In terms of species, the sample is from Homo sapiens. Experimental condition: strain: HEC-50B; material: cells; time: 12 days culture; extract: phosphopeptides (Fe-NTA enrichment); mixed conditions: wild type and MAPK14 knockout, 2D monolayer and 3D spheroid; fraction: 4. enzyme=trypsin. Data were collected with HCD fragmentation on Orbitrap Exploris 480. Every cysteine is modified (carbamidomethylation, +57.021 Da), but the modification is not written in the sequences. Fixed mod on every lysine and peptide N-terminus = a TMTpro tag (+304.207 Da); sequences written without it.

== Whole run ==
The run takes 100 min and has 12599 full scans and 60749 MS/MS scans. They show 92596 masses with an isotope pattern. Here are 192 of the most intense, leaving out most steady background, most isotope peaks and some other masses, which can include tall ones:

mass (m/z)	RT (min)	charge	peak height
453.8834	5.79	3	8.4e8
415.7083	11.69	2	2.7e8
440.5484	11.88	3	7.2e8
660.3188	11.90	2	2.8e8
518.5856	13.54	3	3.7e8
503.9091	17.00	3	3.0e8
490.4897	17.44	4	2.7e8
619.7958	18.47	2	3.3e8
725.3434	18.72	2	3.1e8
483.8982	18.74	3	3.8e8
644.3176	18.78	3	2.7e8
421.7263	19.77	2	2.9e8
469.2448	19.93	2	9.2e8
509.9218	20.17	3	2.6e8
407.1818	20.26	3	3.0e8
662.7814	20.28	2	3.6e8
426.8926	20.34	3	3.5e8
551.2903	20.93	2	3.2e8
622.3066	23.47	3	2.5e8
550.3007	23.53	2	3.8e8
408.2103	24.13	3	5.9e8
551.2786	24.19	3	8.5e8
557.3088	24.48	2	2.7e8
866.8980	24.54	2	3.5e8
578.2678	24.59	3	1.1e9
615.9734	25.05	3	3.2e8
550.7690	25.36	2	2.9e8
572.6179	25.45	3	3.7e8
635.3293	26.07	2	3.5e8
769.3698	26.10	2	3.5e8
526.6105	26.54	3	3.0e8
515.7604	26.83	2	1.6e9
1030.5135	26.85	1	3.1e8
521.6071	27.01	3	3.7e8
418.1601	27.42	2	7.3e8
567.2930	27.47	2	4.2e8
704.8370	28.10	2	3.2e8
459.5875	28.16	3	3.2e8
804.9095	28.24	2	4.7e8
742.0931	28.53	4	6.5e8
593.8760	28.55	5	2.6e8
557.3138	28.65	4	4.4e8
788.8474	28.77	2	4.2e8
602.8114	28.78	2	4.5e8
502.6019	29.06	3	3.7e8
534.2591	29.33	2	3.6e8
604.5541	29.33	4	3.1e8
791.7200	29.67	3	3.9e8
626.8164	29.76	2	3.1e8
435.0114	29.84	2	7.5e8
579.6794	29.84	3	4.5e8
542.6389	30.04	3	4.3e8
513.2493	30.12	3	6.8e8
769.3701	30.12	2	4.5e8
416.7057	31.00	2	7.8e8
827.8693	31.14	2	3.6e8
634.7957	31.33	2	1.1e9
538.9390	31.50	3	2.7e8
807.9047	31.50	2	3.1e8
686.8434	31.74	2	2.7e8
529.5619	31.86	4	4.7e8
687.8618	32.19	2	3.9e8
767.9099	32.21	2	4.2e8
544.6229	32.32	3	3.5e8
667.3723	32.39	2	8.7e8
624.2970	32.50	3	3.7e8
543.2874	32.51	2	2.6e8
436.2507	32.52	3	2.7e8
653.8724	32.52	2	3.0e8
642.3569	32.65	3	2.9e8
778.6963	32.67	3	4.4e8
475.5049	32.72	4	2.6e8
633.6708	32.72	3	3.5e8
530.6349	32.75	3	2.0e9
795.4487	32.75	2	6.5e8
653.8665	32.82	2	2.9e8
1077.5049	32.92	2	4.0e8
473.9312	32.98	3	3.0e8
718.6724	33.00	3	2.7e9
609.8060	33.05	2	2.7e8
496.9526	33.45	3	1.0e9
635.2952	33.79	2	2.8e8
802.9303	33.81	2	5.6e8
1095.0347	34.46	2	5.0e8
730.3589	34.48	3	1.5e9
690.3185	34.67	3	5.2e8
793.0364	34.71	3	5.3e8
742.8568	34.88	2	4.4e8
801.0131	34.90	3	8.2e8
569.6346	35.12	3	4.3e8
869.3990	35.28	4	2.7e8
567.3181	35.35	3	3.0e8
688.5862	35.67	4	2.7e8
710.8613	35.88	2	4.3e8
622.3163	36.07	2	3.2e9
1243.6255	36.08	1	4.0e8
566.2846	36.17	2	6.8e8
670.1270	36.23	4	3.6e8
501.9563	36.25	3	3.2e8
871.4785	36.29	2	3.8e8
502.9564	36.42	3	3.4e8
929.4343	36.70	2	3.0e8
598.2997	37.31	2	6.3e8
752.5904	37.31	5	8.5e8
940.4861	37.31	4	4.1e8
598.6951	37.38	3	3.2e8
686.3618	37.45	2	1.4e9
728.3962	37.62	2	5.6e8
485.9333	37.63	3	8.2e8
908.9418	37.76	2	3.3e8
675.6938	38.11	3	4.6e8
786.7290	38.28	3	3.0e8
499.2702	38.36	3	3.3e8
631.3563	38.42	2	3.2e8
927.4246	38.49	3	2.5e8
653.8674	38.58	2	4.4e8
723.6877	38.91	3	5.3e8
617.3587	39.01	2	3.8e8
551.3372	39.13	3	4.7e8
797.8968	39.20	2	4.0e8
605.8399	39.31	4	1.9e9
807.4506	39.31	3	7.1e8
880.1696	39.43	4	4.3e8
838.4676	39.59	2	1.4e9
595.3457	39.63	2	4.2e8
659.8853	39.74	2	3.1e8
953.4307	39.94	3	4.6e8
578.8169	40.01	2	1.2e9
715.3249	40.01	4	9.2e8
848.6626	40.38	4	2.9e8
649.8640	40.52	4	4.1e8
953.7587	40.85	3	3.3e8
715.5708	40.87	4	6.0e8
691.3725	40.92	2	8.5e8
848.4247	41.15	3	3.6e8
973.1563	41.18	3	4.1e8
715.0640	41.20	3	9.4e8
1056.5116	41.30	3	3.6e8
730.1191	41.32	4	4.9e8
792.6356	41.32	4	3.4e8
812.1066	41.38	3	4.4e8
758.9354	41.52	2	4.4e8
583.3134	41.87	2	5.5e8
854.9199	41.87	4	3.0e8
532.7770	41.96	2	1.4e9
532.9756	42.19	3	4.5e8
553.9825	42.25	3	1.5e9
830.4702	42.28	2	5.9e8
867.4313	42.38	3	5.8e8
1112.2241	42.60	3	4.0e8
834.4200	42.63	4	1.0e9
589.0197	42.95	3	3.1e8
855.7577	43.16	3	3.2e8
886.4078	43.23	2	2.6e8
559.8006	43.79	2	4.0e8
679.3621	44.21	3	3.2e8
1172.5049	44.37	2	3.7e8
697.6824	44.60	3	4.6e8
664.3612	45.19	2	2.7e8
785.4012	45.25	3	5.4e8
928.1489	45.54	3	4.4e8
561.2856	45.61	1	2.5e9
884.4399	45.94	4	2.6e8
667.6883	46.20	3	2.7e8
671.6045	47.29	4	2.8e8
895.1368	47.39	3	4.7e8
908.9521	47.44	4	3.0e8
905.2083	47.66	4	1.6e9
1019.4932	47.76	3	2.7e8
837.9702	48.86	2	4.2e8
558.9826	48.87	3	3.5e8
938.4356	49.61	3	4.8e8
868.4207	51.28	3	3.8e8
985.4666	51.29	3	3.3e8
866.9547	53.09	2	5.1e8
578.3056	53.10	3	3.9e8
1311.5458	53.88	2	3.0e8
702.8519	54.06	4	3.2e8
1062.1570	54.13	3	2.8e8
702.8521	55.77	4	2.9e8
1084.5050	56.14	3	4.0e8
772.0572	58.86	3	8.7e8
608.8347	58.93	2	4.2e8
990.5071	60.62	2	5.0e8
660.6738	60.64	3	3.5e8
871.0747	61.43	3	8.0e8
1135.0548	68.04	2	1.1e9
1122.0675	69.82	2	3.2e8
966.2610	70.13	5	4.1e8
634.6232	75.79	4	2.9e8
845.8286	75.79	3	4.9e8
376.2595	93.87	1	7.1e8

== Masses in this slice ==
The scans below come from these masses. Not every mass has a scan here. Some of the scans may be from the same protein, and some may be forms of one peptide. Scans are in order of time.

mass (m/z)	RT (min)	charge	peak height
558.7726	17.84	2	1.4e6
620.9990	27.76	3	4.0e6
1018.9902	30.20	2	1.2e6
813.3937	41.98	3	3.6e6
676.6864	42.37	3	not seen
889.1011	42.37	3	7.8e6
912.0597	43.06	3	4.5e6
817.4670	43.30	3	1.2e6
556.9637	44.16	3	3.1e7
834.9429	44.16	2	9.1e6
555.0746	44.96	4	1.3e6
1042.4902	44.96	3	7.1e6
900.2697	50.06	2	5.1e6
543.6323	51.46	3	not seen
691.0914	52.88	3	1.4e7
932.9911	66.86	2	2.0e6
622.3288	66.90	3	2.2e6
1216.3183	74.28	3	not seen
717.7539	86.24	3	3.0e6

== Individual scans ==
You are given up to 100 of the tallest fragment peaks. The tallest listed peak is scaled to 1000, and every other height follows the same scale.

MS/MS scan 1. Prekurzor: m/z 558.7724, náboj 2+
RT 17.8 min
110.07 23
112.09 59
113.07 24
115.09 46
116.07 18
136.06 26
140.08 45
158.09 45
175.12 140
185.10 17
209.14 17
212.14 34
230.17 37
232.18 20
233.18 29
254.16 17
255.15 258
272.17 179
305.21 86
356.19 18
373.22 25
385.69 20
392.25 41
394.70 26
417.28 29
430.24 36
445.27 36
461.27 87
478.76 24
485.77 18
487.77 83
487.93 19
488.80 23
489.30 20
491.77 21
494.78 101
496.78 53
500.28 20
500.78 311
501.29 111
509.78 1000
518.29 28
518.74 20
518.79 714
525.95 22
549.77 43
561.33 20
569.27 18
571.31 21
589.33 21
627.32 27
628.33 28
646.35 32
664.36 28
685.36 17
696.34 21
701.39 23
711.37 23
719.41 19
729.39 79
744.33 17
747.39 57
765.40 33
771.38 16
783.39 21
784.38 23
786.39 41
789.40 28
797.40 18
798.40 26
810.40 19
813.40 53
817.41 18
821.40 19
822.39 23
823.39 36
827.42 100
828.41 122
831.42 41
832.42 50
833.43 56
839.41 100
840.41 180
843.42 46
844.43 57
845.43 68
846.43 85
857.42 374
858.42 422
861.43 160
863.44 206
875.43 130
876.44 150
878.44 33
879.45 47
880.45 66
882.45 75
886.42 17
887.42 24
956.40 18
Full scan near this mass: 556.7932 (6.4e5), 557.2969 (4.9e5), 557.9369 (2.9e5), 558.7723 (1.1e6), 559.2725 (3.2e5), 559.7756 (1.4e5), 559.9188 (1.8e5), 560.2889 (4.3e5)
What each peak is:
| m/z | ion |
|---|---|
| 112.09 | R-NH3 immonium |
| 158.09 | y1-NH3 |
| 175.12 | y1 |
| 254.16 | y2-H2O |
| 255.15 | y2-NH3 |
| 272.17 | y2 |
| 305.21 | tag ion |
| 356.19 | y3-NH3 |
| 373.22 | y3 |
| 392.25 | b1 |
| 430.24 | y4 |
| 461.27 | b2-H3PO4 |
| 509.78 | precursor-H3PO4^2+ |
| 518.29 | b3-H3PO4 |
| 549.77 | precursor-H2O^2+ |
| 589.33 | b4-H3PO4 |
| 627.32 | y7-H3PO4 |
| 646.35 | b5-H3PO4 |
| 744.33 | b5 |
| 747.39 | b6-H3PO4 |
Leading candidate: SS(ph)GAGTPR (95%)

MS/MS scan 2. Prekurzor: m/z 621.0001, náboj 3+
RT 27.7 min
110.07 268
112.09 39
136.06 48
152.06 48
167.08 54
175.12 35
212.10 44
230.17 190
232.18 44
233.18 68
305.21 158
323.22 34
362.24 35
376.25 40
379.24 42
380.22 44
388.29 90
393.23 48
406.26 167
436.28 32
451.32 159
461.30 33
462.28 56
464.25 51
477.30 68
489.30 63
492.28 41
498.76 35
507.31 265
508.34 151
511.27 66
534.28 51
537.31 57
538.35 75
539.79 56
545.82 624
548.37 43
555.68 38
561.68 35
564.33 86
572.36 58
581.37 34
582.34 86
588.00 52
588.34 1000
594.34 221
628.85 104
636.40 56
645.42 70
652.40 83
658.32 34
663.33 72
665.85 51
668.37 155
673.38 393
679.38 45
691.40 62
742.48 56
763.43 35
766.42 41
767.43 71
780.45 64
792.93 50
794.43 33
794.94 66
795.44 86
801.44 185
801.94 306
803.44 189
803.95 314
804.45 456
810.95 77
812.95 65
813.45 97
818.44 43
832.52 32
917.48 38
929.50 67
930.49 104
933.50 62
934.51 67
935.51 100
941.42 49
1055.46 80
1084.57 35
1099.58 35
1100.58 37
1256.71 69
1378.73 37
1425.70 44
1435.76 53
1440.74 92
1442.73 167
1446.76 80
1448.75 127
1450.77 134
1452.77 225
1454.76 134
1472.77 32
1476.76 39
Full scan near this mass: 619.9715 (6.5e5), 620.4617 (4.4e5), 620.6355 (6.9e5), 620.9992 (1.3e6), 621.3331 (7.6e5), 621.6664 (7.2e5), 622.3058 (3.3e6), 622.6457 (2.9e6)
What each peak is:
| m/z | ion |
|---|---|
| 112.09 | R-NH3 immonium |
| 305.21 | tag ion |
| 406.26 | b1 |
| 451.32 | y1 |
| 489.30 | b2-H2O |
| 492.28 | b7-H3PO4^2+ |
| 507.31 | b2 |
| 537.31 | y7-NH3^2+ |
| 538.35 | y2 |
| 545.82 | y7^2+ |
| 588.34 | precursor-H3PO4^3+ |
| 628.85 | y9-H3PO4^2+ |
| 652.40 | y3 |
| 673.38 | b4-H3PO4 |
| 679.38 | y10-H3PO4^2+ |
| 763.43 | y4-NH3 |
| 780.45 | y4 |
| 1256.71 | y9-H3PO4 |
Leading candidate: TTPS(ph)PGRQNSK (95%)

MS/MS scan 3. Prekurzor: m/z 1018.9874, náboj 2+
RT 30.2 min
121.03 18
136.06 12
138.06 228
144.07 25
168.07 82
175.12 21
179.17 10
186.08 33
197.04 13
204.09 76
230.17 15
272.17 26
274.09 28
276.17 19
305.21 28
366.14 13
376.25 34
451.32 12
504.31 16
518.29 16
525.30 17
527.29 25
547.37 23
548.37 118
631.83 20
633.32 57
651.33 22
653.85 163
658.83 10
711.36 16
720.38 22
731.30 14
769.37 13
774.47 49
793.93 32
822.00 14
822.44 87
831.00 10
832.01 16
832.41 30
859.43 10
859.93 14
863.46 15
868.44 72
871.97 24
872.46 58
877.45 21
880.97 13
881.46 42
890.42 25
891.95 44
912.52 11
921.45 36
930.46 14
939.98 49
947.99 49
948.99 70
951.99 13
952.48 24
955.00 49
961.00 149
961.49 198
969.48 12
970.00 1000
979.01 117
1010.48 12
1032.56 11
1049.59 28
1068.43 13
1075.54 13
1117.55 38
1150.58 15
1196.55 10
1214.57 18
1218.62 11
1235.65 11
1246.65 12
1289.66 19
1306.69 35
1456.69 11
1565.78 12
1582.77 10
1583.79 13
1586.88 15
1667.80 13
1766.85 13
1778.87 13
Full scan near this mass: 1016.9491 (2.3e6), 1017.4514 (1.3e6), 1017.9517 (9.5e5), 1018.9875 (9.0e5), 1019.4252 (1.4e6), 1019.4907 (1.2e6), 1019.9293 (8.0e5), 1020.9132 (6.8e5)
What each peak is:
| m/z | ion |
|---|---|
| 175.12 | y1 |
| 272.17 | y2 |
| 305.21 | tag ion |
| 518.29 | b3-H3PO4 |
| 525.30 | y10^2+ |
| 527.29 | y5 |
| 633.32 | b4-H3PO4 |
| 653.85 | y13^2+ |
| 711.36 | y14^2+ |
| 731.30 | b4 |
| 822.44 | y8 |
| 890.42 | b7-H3PO4 |
| 970.00 | precursor-H3PO4^2+ |
| 1010.48 | precursor-NH3^2+ |
| 1032.56 | y10-NH3 |
| 1049.59 | y10 |
| 1117.55 | b9-H3PO4 |
| 1218.62 | y12-NH3 |
| 1235.65 | y12 |
| 1289.66 | y13-NH3 |
| 1306.69 | y13 |
| 1565.78 | y16 |
Leading candidate: S(ph)GSDAGEARPPTPASPR (80%); else SGS(ph)DAGEARPPTPASPR (15%)
The peaks do not settle the modification site.

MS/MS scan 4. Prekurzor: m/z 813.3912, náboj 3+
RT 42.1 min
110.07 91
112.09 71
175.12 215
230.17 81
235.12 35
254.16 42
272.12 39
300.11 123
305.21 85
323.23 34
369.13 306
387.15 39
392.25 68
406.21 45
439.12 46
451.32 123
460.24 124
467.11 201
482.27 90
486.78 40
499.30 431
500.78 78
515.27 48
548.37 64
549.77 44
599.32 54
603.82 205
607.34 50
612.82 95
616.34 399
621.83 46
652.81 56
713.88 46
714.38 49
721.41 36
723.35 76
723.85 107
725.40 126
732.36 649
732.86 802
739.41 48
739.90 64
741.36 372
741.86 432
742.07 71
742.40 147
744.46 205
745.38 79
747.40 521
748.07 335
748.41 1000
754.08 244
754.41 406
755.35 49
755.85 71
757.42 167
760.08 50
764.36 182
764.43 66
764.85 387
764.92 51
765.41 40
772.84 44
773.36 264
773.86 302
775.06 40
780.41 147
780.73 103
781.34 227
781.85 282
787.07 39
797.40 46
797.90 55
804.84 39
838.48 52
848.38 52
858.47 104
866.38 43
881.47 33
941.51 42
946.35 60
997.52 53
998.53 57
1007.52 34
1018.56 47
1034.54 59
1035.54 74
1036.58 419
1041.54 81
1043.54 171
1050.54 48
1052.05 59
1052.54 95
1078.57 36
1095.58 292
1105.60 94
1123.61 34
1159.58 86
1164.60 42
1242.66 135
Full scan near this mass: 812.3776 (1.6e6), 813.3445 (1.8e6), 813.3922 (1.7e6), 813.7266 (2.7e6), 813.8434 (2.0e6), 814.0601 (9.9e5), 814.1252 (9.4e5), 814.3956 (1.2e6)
What each peak is:
| m/z | ion |
|---|---|
| 110.07 | H immonium |
| 112.09 | R-NH3 immonium |
| 175.12 | y1 |
| 305.21 | tag ion |
| 392.25 | b1 |
| 482.27 | y5-NH3 |
| 499.30 | y5 |
| 500.78 | b8-H3PO4^2+ |
| 549.77 | b8^2+ |
| 607.34 | b4 |
| 621.83 | y12-H3PO4^2+ |
| 652.81 | b10-H3PO4^2+ |
| 725.40 | y7 |
| 747.40 | b6-H3PO4 |
| 748.41 | y14-H3PO4^2+ |
| 780.73 | precursor-H3PO4^3+ |
| 797.40 | y14^2+ |
| 797.90 | y14^2+ M+1 |
| 838.48 | y8 |
| 848.38 | b13-H2O^2+ |
| 1018.56 | y10-H2O |
| 1036.58 | y10 |
| 1105.60 | y11-H3PO4 |
| 1242.66 | y12-H3PO4 |
Leading candidate: SSGAGT(ph)PRHS(ph)PTLPEPGGLR (98%)

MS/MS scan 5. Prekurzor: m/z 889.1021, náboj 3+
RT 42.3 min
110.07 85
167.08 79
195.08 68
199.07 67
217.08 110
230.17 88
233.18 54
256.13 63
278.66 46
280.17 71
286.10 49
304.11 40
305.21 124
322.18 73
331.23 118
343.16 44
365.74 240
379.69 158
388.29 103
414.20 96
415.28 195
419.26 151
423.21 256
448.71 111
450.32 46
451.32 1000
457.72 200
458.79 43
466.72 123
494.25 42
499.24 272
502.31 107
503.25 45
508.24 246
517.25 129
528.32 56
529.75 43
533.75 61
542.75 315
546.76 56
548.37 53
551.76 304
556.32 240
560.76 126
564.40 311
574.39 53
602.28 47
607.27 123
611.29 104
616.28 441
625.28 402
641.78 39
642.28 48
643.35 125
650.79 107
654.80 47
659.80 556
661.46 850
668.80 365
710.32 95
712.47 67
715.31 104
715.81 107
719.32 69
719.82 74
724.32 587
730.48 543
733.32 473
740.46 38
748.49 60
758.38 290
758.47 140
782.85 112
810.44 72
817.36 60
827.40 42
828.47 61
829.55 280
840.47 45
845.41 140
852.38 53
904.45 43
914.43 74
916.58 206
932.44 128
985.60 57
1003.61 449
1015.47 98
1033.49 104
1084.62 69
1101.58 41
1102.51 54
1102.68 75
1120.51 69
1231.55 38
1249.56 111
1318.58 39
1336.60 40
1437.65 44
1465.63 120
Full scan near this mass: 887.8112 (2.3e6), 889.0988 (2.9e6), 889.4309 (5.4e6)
What each peak is:
| m/z | ion |
|---|---|
| 110.07 | H immonium |
| 199.07 | SE-H2O internal |
| 217.08 | SE internal |
| 278.66 | b2^2+ |
| 286.10 | SES-H2O internal |
| 304.11 | SES internal |
| 305.21 | tag ion |
| 322.18 | b3^2+ |
| 331.23 | y3^2+ |
| 365.74 | y4-H3PO4^2+ |
| 379.69 | b4^2+ |
| 414.20 | b5-H2O^2+ |
| 415.28 | y5-H3PO4^2+ |
| 419.26 | b1 |
| 423.21 | b5^2+ |
| 451.32 | y1 |
| 457.72 | b6-H2O^2+ |
| 458.79 | y6-H3PO4^2+ |
| 466.72 | b6^2+ |
| 502.31 | y7-H3PO4^2+ |
| 508.24 | b7-H2O^2+ |
| 517.25 | b7^2+ |
| 528.32 | a2 |
| 551.76 | b8-H2O^2+ |
| 556.32 | b2 |
| 560.76 | b8^2+ |
| 564.40 | y2 |
| 616.28 | b9-H2O^2+ |
| 625.28 | b9^2+ |
| 643.35 | b3 |
| 659.80 | b10-H2O^2+ |
| 661.46 | y3 |
| 668.80 | b10^2+ |
| 724.32 | b11-H2O^2+ |
| 730.48 | y4-H3PO4 |
| 733.32 | b11^2+ |
| 758.38 | b4 |
| 782.85 | b12^2+ |
| 810.44 | y4-H2O |
| 817.36 | b13-H2O^2+ |
| 827.40 | b5-H2O |
| 829.55 | y5-H3PO4 |
| 845.41 | b5 |
| 904.45 | a6 |
| 914.43 | b6-H2O |
| 916.58 | y6-H3PO4 |
| 932.44 | b6 |
| 1003.61 | y7-H3PO4 |
| 1015.47 | b7-H2O |
| 1033.49 | b7 |
| 1101.58 | y7 |
| 1102.51 | b8-H2O |
| 1102.68 | y8-H3PO4 |
| 1120.51 | b8 |
| 1231.55 | b9-H2O |
| 1249.56 | b9 |
| 1318.58 | b10-H2O |
| 1336.60 | b10 |
| 1437.65 | a11 |
| 1465.63 | b11 |
Leading candidate: NHSDSSTSESEVSSVS(ph)PLK (99%)

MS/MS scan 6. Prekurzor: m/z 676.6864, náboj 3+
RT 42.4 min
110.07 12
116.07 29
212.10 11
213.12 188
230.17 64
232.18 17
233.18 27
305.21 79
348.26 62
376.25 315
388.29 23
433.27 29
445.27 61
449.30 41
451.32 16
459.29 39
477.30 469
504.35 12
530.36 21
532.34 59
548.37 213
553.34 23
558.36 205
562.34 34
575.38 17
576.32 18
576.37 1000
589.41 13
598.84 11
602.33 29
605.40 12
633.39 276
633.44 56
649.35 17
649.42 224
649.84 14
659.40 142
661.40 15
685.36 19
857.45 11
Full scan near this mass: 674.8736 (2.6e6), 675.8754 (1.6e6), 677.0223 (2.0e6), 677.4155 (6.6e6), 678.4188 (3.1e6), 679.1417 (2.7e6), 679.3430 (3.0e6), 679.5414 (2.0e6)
What each peak is:
| m/z | ion |
|---|---|
| 116.07 | y1 |
| 213.12 | y2 |
| 305.21 | tag ion |
| 445.27 | b2-H3PO4 |
| 553.34 | b5-H3PO4^2+ |
| 602.33 | b5^2+ |
Leading candidate: GT(ph)PMKPNTQATPP (70%); else GTPMKPNTQAT(ph)PP (15%)
The peaks do not settle the modification site.

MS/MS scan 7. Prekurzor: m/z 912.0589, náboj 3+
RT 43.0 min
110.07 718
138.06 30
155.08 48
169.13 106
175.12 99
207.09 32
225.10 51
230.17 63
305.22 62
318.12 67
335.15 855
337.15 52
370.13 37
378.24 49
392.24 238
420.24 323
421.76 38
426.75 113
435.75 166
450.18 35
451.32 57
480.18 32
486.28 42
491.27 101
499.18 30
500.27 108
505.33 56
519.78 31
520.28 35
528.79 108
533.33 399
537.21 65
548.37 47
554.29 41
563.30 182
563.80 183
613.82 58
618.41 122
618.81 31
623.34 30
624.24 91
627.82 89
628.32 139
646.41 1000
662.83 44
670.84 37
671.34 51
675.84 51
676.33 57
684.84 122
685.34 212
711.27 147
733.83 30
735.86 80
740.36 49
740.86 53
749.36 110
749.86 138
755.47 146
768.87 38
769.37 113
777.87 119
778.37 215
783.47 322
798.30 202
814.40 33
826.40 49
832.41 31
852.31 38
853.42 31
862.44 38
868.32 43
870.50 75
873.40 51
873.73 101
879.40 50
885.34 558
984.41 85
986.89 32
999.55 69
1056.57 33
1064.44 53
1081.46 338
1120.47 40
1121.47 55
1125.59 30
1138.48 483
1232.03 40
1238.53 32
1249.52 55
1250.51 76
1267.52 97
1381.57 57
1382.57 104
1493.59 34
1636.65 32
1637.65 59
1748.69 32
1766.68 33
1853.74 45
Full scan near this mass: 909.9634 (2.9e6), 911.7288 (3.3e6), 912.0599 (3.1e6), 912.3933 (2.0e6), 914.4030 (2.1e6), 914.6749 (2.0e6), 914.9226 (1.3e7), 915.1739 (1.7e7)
What each peak is:
| m/z | ion |
|---|---|
| 110.07 | H immonium |
| 155.08 | GP internal |
| 175.12 | y1 |
| 207.09 | HS-H2O internal |
| 225.10 | HS internal |
| 305.22 | tag ion |
| 318.12 | y2-NH3 |
| 335.15 | y2 |
| 392.24 | b4^2+ |
| 420.24 | b1 |
| 426.75 | b5-H2O^2+ |
| 435.75 | b5^2+ |
| 450.18 | y3 |
| 491.27 | b6-H2O^2+ |
| 500.27 | b6^2+ |
| 505.33 | a2 |
| 519.78 | b7-H2O^2+ |
| 520.28 | b7-H2O^2+ M+1 |
| 528.79 | b7^2+ |
| 533.33 | b2 |
| 537.21 | y4 |
| 563.30 | b8-H3PO4^2+ |
| 563.80 | b8-H3PO4^2+ M+1 |
| 618.41 | a3 |
| 624.24 | y5 |
| 627.82 | b9-H3PO4^2+ |
| 628.32 | b9-H3PO4^2+ M+1 |
| 646.41 | b3 |
| 684.84 | b10-H3PO4^2+ |
| 685.34 | b10-H3PO4^2+ M+1 |
| 711.27 | y6 |
| 733.83 | b10^2+ |
| 749.36 | b11-H3PO4^2+ |
| 749.86 | b11-H3PO4^2+ M+1 |
| 755.47 | a4 |
| 777.87 | b12-H3PO4^2+ |
| 778.37 | b12-H3PO4^2+ M+1 |
| 783.47 | b4 |
| 798.30 | y7 |
| 826.40 | b13-H3PO4^2+ |
| 870.50 | b5 |
| 885.34 | y8 |
| 984.41 | y9 |
| 999.55 | b6 |
| 1056.57 | b7 |
| 1081.46 | y10 |
| 1120.47 | y11-H2O |
| 1125.59 | b8-H3PO4 |
| 1138.48 | y11 |
| 1249.52 | y12-H2O |
| 1250.51 | y12-H2O M+1 |
| 1267.52 | y12 |
| 1381.57 | y13 |
| 1382.57 | y13 M+1 |
| 1493.59 | y14-NH3 |
| 1636.65 | y16-H3PO4 |
| 1637.65 | y16-H3PO4 M+1 |
Leading candidate: DLLHSEGS(ph)ENEGPVSSSSSDCR as its M+1 isotope (99%)

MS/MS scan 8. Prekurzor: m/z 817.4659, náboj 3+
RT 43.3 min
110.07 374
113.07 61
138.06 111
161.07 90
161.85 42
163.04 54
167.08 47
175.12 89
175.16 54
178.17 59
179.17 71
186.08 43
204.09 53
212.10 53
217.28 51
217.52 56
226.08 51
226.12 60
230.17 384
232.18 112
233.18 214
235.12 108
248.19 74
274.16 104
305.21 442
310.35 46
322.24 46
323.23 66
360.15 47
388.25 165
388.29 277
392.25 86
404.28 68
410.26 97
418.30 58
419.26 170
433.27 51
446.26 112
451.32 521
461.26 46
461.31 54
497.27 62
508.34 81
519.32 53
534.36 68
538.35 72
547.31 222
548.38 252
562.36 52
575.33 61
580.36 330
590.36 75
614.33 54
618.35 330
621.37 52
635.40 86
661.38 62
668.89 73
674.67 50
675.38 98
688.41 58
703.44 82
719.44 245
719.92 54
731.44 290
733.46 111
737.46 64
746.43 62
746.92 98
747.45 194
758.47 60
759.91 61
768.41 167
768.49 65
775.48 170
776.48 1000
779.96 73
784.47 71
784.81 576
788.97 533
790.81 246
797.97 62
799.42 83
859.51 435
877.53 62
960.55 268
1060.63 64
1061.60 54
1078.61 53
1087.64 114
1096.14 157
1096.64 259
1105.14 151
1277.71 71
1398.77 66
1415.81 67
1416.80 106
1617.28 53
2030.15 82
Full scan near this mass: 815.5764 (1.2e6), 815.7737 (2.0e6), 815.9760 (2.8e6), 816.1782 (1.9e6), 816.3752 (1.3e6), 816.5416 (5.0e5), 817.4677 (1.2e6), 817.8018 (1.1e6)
What each peak is:
| m/z | ion |
|---|---|
| 305.21 | tag ion |
| 419.26 | b1 |
| 451.32 | y1 |
| 519.32 | a2 |
| 547.31 | b2 |
| 562.36 | y2-H2O |
| 580.36 | y2 |
| 590.36 | a3 |
| 618.35 | b3 |
| 635.40 | TTK internal |
| 703.44 | a4 |
| 731.44 | b4 |
| 747.45 | b8^2+ |
| 758.47 | y4-H2O |
| 776.48 | y4 |
| 784.81 | precursor-H3PO4^3+ |
| 788.97 | b9-H3PO4^2+ |
| 859.51 | b5 |
| 960.55 | b6 |
| 1061.60 | b7 |
Leading candidate: NQALQTTKT(ph)PVEK (85%); else NQALQTT(ph)KTPVEK (10%)
The peaks do not settle the modification site.

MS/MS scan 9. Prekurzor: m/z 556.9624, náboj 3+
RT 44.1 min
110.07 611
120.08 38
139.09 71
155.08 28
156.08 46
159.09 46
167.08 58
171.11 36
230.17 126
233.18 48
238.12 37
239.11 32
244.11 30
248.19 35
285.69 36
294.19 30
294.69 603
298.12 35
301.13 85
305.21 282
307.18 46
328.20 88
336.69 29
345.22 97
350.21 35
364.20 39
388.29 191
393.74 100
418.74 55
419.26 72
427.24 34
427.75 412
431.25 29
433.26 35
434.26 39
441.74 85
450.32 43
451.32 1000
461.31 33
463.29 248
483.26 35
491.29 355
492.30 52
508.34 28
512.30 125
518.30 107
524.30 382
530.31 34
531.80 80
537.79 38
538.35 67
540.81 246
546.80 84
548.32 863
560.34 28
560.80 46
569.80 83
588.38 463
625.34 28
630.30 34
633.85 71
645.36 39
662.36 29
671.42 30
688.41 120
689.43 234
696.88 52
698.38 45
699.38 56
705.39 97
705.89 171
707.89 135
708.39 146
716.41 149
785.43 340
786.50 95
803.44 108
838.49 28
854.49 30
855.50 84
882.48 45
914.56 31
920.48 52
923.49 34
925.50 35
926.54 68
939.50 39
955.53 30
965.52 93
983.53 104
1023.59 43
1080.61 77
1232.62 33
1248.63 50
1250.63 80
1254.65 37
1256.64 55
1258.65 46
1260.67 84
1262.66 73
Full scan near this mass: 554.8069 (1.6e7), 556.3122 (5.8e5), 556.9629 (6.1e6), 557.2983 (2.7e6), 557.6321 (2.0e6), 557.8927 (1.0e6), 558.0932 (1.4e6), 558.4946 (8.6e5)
What each peak is:
| m/z | ion |
|---|---|
| 110.07 | H immonium |
| 155.08 | GP internal |
| 159.09 | W immonium |
| 239.11 | TH internal |
| 294.69 | y2^2+ |
| 305.21 | tag ion |
| 345.22 | y3^2+ |
| 393.74 | y4^2+ |
| 451.32 | y1 |
| 491.29 | b1 |
| 512.30 | y7-H3PO4^2+ |
| 524.30 | precursor-H3PO4^3+ |
| 530.31 | b2-H2O |
| 540.81 | y8-H3PO4^2+ |
| 548.32 | b2 |
| 560.80 | b8-H3PO4^2+ |
| 588.38 | y2 |
| 645.36 | b3 |
| 671.42 | y3-H2O |
| 688.41 | a4 |
| 689.43 | y3 |
| 716.41 | b4 |
| 785.43 | b5-H3PO4 |
| 855.50 | y5-H3PO4 |
| 882.48 | b6-H3PO4 |
| 926.54 | y6-H3PO4 |
| 983.53 | b7-H3PO4 |
| 1023.59 | y7-H3PO4 |
| 1080.61 | y8-H3PO4 |
Leading candidate: WGPAS(ph)PTHK (99%)

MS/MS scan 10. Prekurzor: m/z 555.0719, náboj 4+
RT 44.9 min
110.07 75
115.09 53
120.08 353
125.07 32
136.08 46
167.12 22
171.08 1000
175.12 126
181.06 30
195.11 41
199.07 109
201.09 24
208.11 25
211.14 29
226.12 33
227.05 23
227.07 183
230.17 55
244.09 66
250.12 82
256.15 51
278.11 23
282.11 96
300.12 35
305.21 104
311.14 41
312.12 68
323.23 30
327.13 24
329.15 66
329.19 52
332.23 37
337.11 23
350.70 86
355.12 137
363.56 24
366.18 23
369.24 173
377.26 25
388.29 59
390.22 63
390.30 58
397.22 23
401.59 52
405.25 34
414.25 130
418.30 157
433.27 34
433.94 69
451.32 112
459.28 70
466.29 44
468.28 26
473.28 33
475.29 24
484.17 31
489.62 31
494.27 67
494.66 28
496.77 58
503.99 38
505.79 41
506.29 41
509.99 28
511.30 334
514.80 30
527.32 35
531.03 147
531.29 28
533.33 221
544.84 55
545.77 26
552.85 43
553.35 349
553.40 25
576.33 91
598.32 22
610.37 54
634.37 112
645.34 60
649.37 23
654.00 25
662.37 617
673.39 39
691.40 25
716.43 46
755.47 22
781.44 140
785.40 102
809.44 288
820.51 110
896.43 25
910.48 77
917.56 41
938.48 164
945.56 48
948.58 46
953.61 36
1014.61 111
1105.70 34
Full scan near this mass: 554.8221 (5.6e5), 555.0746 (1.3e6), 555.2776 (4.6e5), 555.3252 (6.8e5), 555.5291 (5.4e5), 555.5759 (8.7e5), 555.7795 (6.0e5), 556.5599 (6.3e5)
What each peak is:
| m/z | ion |
|---|---|
| 175.12 | y1 |
| 256.15 | y5^2+ |
| 305.21 | tag ion |
| 397.22 | y4-NH3 |
| 414.25 | y4 |
| 459.28 | y9^2+ |
| 494.27 | y5-NH3 |
| 511.30 | y5 |
| 553.35 | b4-H3PO4^2+ |
| 598.32 | y11^2+ |
| 610.37 | y6 |
| 634.37 | b11^3+ |
| 755.47 | b8-H3PO4^2+ |
| 820.51 | y8 |
| 917.56 | y9 |
| 1014.61 | y10 |
| 1105.70 | b4-H3PO4 |
Leading candidate: RKET(ph)PPPLVPPAAR (90%)

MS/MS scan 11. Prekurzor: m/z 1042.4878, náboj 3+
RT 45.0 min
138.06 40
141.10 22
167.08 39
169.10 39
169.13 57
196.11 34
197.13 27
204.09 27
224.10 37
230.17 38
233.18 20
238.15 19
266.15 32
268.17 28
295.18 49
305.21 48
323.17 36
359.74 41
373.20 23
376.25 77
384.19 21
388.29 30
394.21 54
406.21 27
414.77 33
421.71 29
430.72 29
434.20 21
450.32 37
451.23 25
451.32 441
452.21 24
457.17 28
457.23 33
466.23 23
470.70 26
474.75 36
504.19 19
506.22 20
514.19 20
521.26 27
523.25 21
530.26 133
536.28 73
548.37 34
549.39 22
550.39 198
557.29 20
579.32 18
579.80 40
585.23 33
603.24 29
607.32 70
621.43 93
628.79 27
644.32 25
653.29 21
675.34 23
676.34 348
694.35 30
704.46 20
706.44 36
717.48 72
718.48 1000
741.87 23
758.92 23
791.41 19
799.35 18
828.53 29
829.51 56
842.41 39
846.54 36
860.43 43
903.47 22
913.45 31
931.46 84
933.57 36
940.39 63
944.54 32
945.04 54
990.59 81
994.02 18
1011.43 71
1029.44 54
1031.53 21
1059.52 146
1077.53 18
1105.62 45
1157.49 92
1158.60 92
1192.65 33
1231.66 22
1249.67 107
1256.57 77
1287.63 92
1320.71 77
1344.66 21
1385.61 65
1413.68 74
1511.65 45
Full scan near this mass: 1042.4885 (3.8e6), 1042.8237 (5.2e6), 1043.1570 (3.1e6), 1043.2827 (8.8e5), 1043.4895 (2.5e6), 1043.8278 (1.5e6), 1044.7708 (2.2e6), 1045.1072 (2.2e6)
What each peak is:
| m/z | ion |
|---|---|
| 141.10 | PA-CO internal |
| 169.10 | PA internal |
| 169.13 | PV-CO internal |
| 197.13 | PV internal |
| 268.17 | PVA internal |
| 305.21 | tag ion |
| 359.74 | y4^2+ |
| 376.25 | b1 |
| 384.19 | PSAQ internal |
| 451.32 | y1 |
| 536.28 | b2 |
| 550.39 | y2 |
| 579.32 | a3 |
| 607.32 | b3 |
| 621.43 | y3 |
| 676.34 | b4-H3PO4 |
| 718.48 | y4 |
| 758.92 | y13^2+ |
| 829.51 | y5-NH3 |
| 842.41 | y14^2+ |
| 846.54 | y5 |
| 860.43 | b6-H3PO4 |
| 931.46 | b7-H3PO4 |
| 933.57 | y6 |
| 940.39 | b6-H2O |
| 990.59 | y7 |
| 1011.43 | b7-H2O |
| 1029.44 | b7 |
| 1059.52 | b8-H3PO4 |
| 1105.62 | y8 |
| 1157.49 | b8 |
| 1192.65 | y9 |
| 1231.66 | y10-H2O |
| 1249.67 | y10 |
| 1256.57 | b9 |
| 1287.63 | b10-H3PO4 |
| 1320.71 | y11 |
| 1344.66 | b11-H3PO4 |
| 1385.61 | b10 |
| 1511.65 | b12-H3PO4 |
Leading candidate: ACAS(ph)PSAQVEGS(ph)PVAGSDGSQPAVK (75%); else ACASPS(ph)AQVEGS(ph)PVAGSDGSQPAVK (20%)
The peaks do not settle the modification site.

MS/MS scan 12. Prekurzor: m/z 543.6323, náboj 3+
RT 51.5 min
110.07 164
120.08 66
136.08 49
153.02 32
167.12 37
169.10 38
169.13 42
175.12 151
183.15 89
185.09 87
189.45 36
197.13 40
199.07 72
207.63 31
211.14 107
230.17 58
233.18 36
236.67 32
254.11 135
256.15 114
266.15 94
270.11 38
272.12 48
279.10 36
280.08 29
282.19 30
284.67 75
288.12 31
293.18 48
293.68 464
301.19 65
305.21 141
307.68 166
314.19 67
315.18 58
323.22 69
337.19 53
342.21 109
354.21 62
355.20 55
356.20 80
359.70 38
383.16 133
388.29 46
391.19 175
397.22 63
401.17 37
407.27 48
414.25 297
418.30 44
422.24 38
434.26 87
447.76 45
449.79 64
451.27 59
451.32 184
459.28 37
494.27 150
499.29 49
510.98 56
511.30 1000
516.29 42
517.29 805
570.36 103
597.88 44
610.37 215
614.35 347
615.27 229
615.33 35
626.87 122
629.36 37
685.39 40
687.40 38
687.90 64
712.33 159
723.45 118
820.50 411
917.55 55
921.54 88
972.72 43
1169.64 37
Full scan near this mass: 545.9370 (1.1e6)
Compared with scan 10, this peptide measures about 588.38 Da lighter. Recurring here: scan 10's y1, y4, y5, y5^2+, y6, y8, y9 and y9^2+.
What each peak is:
| m/z | ion |
|---|---|
| 169.10 | PA internal |
| 169.13 | VP-CO internal |
| 175.12 | y1 |
| 183.15 | PL-CO internal |
| 197.13 | VP internal |
| 207.63 | y4^2+ |
| 211.14 | PL internal |
| 256.15 | y5^2+ |
| 266.15 | PPA internal |
| 305.21 | tag ion |
| 337.19 | PPAA internal |
| 397.22 | y4-NH3 |
| 407.27 | PPLV internal |
| 414.25 | y4 |
| 434.26 | b1 |
| 459.28 | y9^2+ |
| 494.27 | y5-NH3 |
| 510.98 | precursor-H3PO4^3+ |
| 511.30 | y5 |
| 517.29 | b2-H3PO4 |
| 610.37 | y6 |
| 614.35 | b3-H3PO4 |
| 615.27 | b2 |
| 712.33 | b3 |
| 723.45 | y7 |
| 820.50 | y8 |
| 917.55 | y9 |
| 921.54 | b6-H3PO4 |
Leading candidate: ET(ph)PPPLVPPAAR (90%)

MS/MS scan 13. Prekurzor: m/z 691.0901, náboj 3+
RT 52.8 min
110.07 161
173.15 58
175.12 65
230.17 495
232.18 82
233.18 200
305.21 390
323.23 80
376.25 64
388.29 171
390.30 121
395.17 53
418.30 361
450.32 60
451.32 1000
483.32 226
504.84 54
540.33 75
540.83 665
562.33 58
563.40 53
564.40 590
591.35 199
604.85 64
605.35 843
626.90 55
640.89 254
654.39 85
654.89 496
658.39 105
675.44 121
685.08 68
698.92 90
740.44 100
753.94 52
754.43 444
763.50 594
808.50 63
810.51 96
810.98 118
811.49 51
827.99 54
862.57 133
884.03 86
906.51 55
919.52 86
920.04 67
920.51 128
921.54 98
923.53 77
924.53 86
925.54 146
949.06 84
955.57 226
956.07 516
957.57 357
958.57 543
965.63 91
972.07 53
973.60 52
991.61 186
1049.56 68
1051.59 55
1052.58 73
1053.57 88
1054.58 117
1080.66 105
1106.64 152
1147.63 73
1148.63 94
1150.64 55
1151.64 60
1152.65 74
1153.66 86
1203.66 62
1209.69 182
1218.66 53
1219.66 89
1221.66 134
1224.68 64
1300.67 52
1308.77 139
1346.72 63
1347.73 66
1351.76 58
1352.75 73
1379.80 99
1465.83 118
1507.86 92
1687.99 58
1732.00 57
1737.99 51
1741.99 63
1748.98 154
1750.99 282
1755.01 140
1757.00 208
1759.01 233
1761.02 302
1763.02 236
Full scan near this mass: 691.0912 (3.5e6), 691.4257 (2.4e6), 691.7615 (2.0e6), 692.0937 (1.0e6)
What each peak is:
| m/z | ion |
|---|---|
| 305.21 | tag ion |
| 390.30 | a1 |
| 418.30 | b1 |
| 451.32 | y1 |
| 483.32 | b3^2+ |
| 540.83 | b4^2+ |
| 564.40 | y2 |
| 605.35 | b5^2+ |
| 654.89 | b6^2+ |
| 675.44 | y3-NH3 |
| 685.08 | precursor-H2O^3+ |
| 754.43 | b8^2+ |
| 763.50 | y4 |
| 810.98 | b9^2+ |
| 862.57 | y5 |
| 965.63 | b3 |
| 973.60 | y6-H2O |
| 991.61 | y6 |
| 1080.66 | b4 |
| 1106.64 | y7 |
| 1203.66 | y8-H2O |
| 1209.69 | b5 |
| 1221.66 | y8 |
| 1308.77 | b6 |
| 1379.80 | b7 |
| 1507.86 | b8 |
Leading candidate: LKDDEVAQLK (99%)

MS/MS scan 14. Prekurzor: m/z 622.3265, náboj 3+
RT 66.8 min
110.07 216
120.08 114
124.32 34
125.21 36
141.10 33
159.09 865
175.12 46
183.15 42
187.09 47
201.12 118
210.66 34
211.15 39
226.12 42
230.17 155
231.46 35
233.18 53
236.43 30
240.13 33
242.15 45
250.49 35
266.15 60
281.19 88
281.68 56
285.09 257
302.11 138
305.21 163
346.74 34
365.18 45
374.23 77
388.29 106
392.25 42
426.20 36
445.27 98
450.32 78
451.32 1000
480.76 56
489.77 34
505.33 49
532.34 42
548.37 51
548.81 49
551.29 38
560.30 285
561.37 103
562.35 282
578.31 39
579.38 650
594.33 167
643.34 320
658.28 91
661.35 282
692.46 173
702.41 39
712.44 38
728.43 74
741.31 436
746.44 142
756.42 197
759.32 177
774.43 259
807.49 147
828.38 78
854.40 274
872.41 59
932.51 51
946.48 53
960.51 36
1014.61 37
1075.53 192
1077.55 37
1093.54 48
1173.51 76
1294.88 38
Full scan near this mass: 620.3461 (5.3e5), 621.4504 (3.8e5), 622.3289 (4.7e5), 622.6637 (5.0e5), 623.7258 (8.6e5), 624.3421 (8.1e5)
What each peak is:
| m/z | ion |
|---|---|
| 159.09 | W immonium |
| 242.15 | IQ internal |
| 281.68 | y2-NH3^2+ |
| 302.11 | WD internal |
| 305.21 | tag ion |
| 346.74 | y3^2+ |
| 445.27 | b2-H3PO4 |
| 451.32 | y1 |
| 560.30 | b3-H3PO4 |
| 561.37 | y2-H2O |
| 562.35 | y2-NH3 |
| 579.38 | y2 |
| 658.28 | b3 |
| 661.35 | b4-H3PO4 |
| 692.46 | y3 |
| 741.31 | b4-H2O |
| 759.32 | b4 |
| 774.43 | b5-H3PO4 |
| 807.49 | y4 |
| 854.40 | b5-H2O |
| 872.41 | b5 |
| 960.51 | b6-H3PO4 |
| 1075.53 | b7-H3PO4 |
| 1173.51 | b7 |
Leading candidate: S(ph)ADTLWDIQK (99%)

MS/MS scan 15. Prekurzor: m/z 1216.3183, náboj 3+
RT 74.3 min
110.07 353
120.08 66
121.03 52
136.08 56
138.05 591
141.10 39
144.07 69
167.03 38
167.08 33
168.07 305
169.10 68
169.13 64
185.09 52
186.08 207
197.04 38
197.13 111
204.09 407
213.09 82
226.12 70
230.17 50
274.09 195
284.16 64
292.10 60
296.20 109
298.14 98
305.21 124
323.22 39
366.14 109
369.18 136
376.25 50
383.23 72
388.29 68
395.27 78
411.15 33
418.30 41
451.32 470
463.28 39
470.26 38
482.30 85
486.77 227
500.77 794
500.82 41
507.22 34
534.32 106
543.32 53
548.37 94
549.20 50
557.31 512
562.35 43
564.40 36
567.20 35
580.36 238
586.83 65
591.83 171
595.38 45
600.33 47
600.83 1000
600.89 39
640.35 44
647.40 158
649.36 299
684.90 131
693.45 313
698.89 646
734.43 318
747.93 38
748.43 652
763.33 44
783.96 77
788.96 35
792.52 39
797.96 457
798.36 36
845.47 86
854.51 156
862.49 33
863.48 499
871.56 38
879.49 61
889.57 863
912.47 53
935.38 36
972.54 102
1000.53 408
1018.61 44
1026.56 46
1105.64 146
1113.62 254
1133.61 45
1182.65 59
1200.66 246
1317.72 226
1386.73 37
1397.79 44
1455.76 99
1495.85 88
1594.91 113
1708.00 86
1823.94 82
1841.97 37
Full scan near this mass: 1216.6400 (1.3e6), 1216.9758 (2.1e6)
What each peak is:
| m/z | ion |
|---|---|
| 110.07 | H immonium |
| 141.10 | PA-CO internal |
| 167.08 | SP-H2O internal |
| 169.10 | PA internal |
| 169.13 | PV-CO internal |
| 185.09 | SP internal |
| 197.13 | PV internal |
| 213.09 | PD internal |
| 284.16 | SPV internal |
| 296.20 | PVV internal |
| 298.14 | PAE internal |
| 305.21 | tag ion |
| 369.18 | PAEA internal |
| 376.25 | b1 |
| 383.23 | SPVV internal |
| 395.27 | PVVV internal |
| 451.32 | y1 |
| 463.28 | b2 |
| 500.77 | b7^2+ |
| 534.32 | b3 |
| 557.31 | b8^2+ |
| 562.35 | y2-H2O |
| 580.36 | y2 |
| 591.83 | b9-H2O^2+ |
| 600.83 | b9^2+ |
| 640.35 | b10-H2O^2+ |
| 647.40 | b4 |
| 649.36 | b10^2+ |
| 693.45 | y3 |
| 698.89 | b11^2+ |
| 734.43 | b5 |
| 748.43 | b12^2+ |
| 788.96 | b13-H2O^2+ |
| 792.52 | y4 |
| 797.96 | b13^2+ |
| 845.47 | b6-H2O |
| 854.51 | b14^2+ |
| 863.48 | b6 |
| 871.56 | y5-H2O |
| 889.57 | y5 |
| 972.54 | a7 |
| 1000.53 | b7 |
| 1018.61 | y6 |
| 1105.64 | y7 |
| 1113.62 | b8 |
| 1182.65 | b9-H2O |
| 1200.66 | b9 |
| 1317.72 | y9 |
| 1386.73 | y10-H3PO4 |
| 1495.85 | b12 |
| 1594.91 | b13 |
| 1708.00 | b14 |
Leading candidate: ASALSEHISPVVVIPAEASS(ph)PDSEPVLEK (70%); else ASALSEHISPVVVIPAEAS(ph)SPDSEPVLEK (15%)
The peaks do not settle the modification site.

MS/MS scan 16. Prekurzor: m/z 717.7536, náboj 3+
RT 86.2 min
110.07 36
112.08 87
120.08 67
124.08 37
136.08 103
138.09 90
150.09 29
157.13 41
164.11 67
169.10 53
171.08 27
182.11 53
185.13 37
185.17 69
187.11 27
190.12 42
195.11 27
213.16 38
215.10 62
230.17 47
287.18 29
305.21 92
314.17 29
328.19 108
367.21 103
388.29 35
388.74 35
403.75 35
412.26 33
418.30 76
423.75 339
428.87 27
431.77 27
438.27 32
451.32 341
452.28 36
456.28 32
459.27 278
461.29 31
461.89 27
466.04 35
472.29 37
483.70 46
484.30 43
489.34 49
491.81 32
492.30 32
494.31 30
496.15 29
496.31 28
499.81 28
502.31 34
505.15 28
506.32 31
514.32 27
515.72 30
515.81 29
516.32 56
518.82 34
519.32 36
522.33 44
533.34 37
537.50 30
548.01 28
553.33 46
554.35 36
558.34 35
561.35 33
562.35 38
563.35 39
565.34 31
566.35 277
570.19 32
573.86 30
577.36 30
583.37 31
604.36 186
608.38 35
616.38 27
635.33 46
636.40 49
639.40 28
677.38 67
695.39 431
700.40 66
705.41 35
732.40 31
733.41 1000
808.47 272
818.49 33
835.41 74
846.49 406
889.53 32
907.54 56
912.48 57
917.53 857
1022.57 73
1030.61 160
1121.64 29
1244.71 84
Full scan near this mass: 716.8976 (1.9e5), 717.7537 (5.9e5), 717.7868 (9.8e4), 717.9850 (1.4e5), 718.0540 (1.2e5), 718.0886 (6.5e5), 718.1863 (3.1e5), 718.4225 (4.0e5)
What each peak is:
| m/z | ion |
|---|---|
| 157.13 | LA-CO internal |
| 185.13 | LA internal |
| 185.17 | LV-CO internal |
| 187.11 | VD-CO internal |
| 213.16 | LV internal |
| 215.10 | VD internal |
| 305.21 | tag ion |
| 314.17 | ELA internal |
| 328.19 | LVD internal |
| 418.30 | b1 |
| 451.32 | y1 |
| 489.34 | b2 |
| 566.35 | y2 |
| 604.36 | b3 |
| 677.38 | y3-H2O |
| 695.39 | y3 |
| 705.41 | a4 |
| 733.41 | b4 |
| 808.47 | y4 |
| 818.49 | a5 |
| 846.49 | b5 |
| 889.53 | y5-H2O |
| 907.54 | y5 |
| 917.53 | b6 |
| 1022.57 | y6 |
| 1030.61 | b7 |
| 1121.64 | y7 |
| 1244.71 | b9 |
Leading candidate: LADELALVDVIEDK (90%); else LADELALVDVLEDK (10%)
Leucine and isoleucine cannot be told apart here.

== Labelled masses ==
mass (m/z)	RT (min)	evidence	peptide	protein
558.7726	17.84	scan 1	SS(ph)GAGTPR	MEX3D
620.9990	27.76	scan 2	TTPS(ph)PGRQNSK	NCOA6
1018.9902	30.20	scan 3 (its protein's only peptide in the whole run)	S(ph)GSDAGEARPPTPASPR (site uncertain)	SIPA1 (rests on one peptide)
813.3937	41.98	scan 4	SSGAGT(ph)PRHS(ph)PTLPEPGGLR	MEX3D
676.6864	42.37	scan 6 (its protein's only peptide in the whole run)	GT(ph)PMKPNTQATPP (site uncertain)	ICAM1 (rests on one peptide)
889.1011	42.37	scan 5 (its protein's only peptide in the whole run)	NHSDSSTSESEVSSVS(ph)PLK	PPP4R2 (rests on one peptide)
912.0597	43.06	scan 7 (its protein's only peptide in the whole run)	DLLHSEGS(ph)ENEGPVSSSSSDCR as its M+1 isotope	PPP4R2 (rests on one peptide)
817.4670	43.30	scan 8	NQALQTTKT(ph)PVEK (site uncertain)	C2CD5
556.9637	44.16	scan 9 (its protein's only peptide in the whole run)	WGPAS(ph)PTHK	EPS8L2 (rests on one peptide)
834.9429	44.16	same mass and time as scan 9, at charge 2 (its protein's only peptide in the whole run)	WGPAS(ph)PTHK	EPS8L2 (rests on one peptide)
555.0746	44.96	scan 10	RKET(ph)PPPLVPPAAR	WDR77
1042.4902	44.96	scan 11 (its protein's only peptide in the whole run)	ACAS(ph)PSAQVEGS(ph)PVAGSDGSQPAVK (site uncertain)	LRWD1 (rests on one peptide)
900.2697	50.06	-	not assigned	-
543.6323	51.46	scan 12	ET(ph)PPPLVPPAAR	WDR77
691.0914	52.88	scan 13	LKDDEVAQLK	LDHB
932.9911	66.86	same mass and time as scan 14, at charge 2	S(ph)ADTLWDIQK	LDHB
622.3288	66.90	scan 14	S(ph)ADTLWDIQK	LDHB
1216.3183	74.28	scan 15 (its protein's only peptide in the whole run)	ASALSEHISPVVVIPAEASS(ph)PDSEPVLEK (site uncertain)	HIP1 (rests on one peptide)
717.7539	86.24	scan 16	LADELALVDVIEDK	LDHB (or a close relative)

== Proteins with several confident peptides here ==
- Scans 1 and 4: 2 peptides of RNA-binding protein MEX3D (MEX3D, Q86XN8). These scans cover residues 505-524 of its 651 residues.
- Scans 5 and 7: 2 peptides of Serine/threonine-protein phosphatase 4 regulatory subunit 2 (PPP4R2, Q9NY27). These scans cover residues 211-229 and 357-378 of its 417 residues.
- Scans 10 and 12: 2 peptides of Methylosome protein WDR77 (WDR77, Q9BQA1). These scans cover residues 2-15 of its 342 residues.
- Scans 13, 14 and 16: 3 peptides of L-lactate dehydrogenase B chain (LDHB, P07195). These scans cover residues 45-58, 309-318 and 320-329 of its 334 residues. 1 of the peptides could also come from a close relative.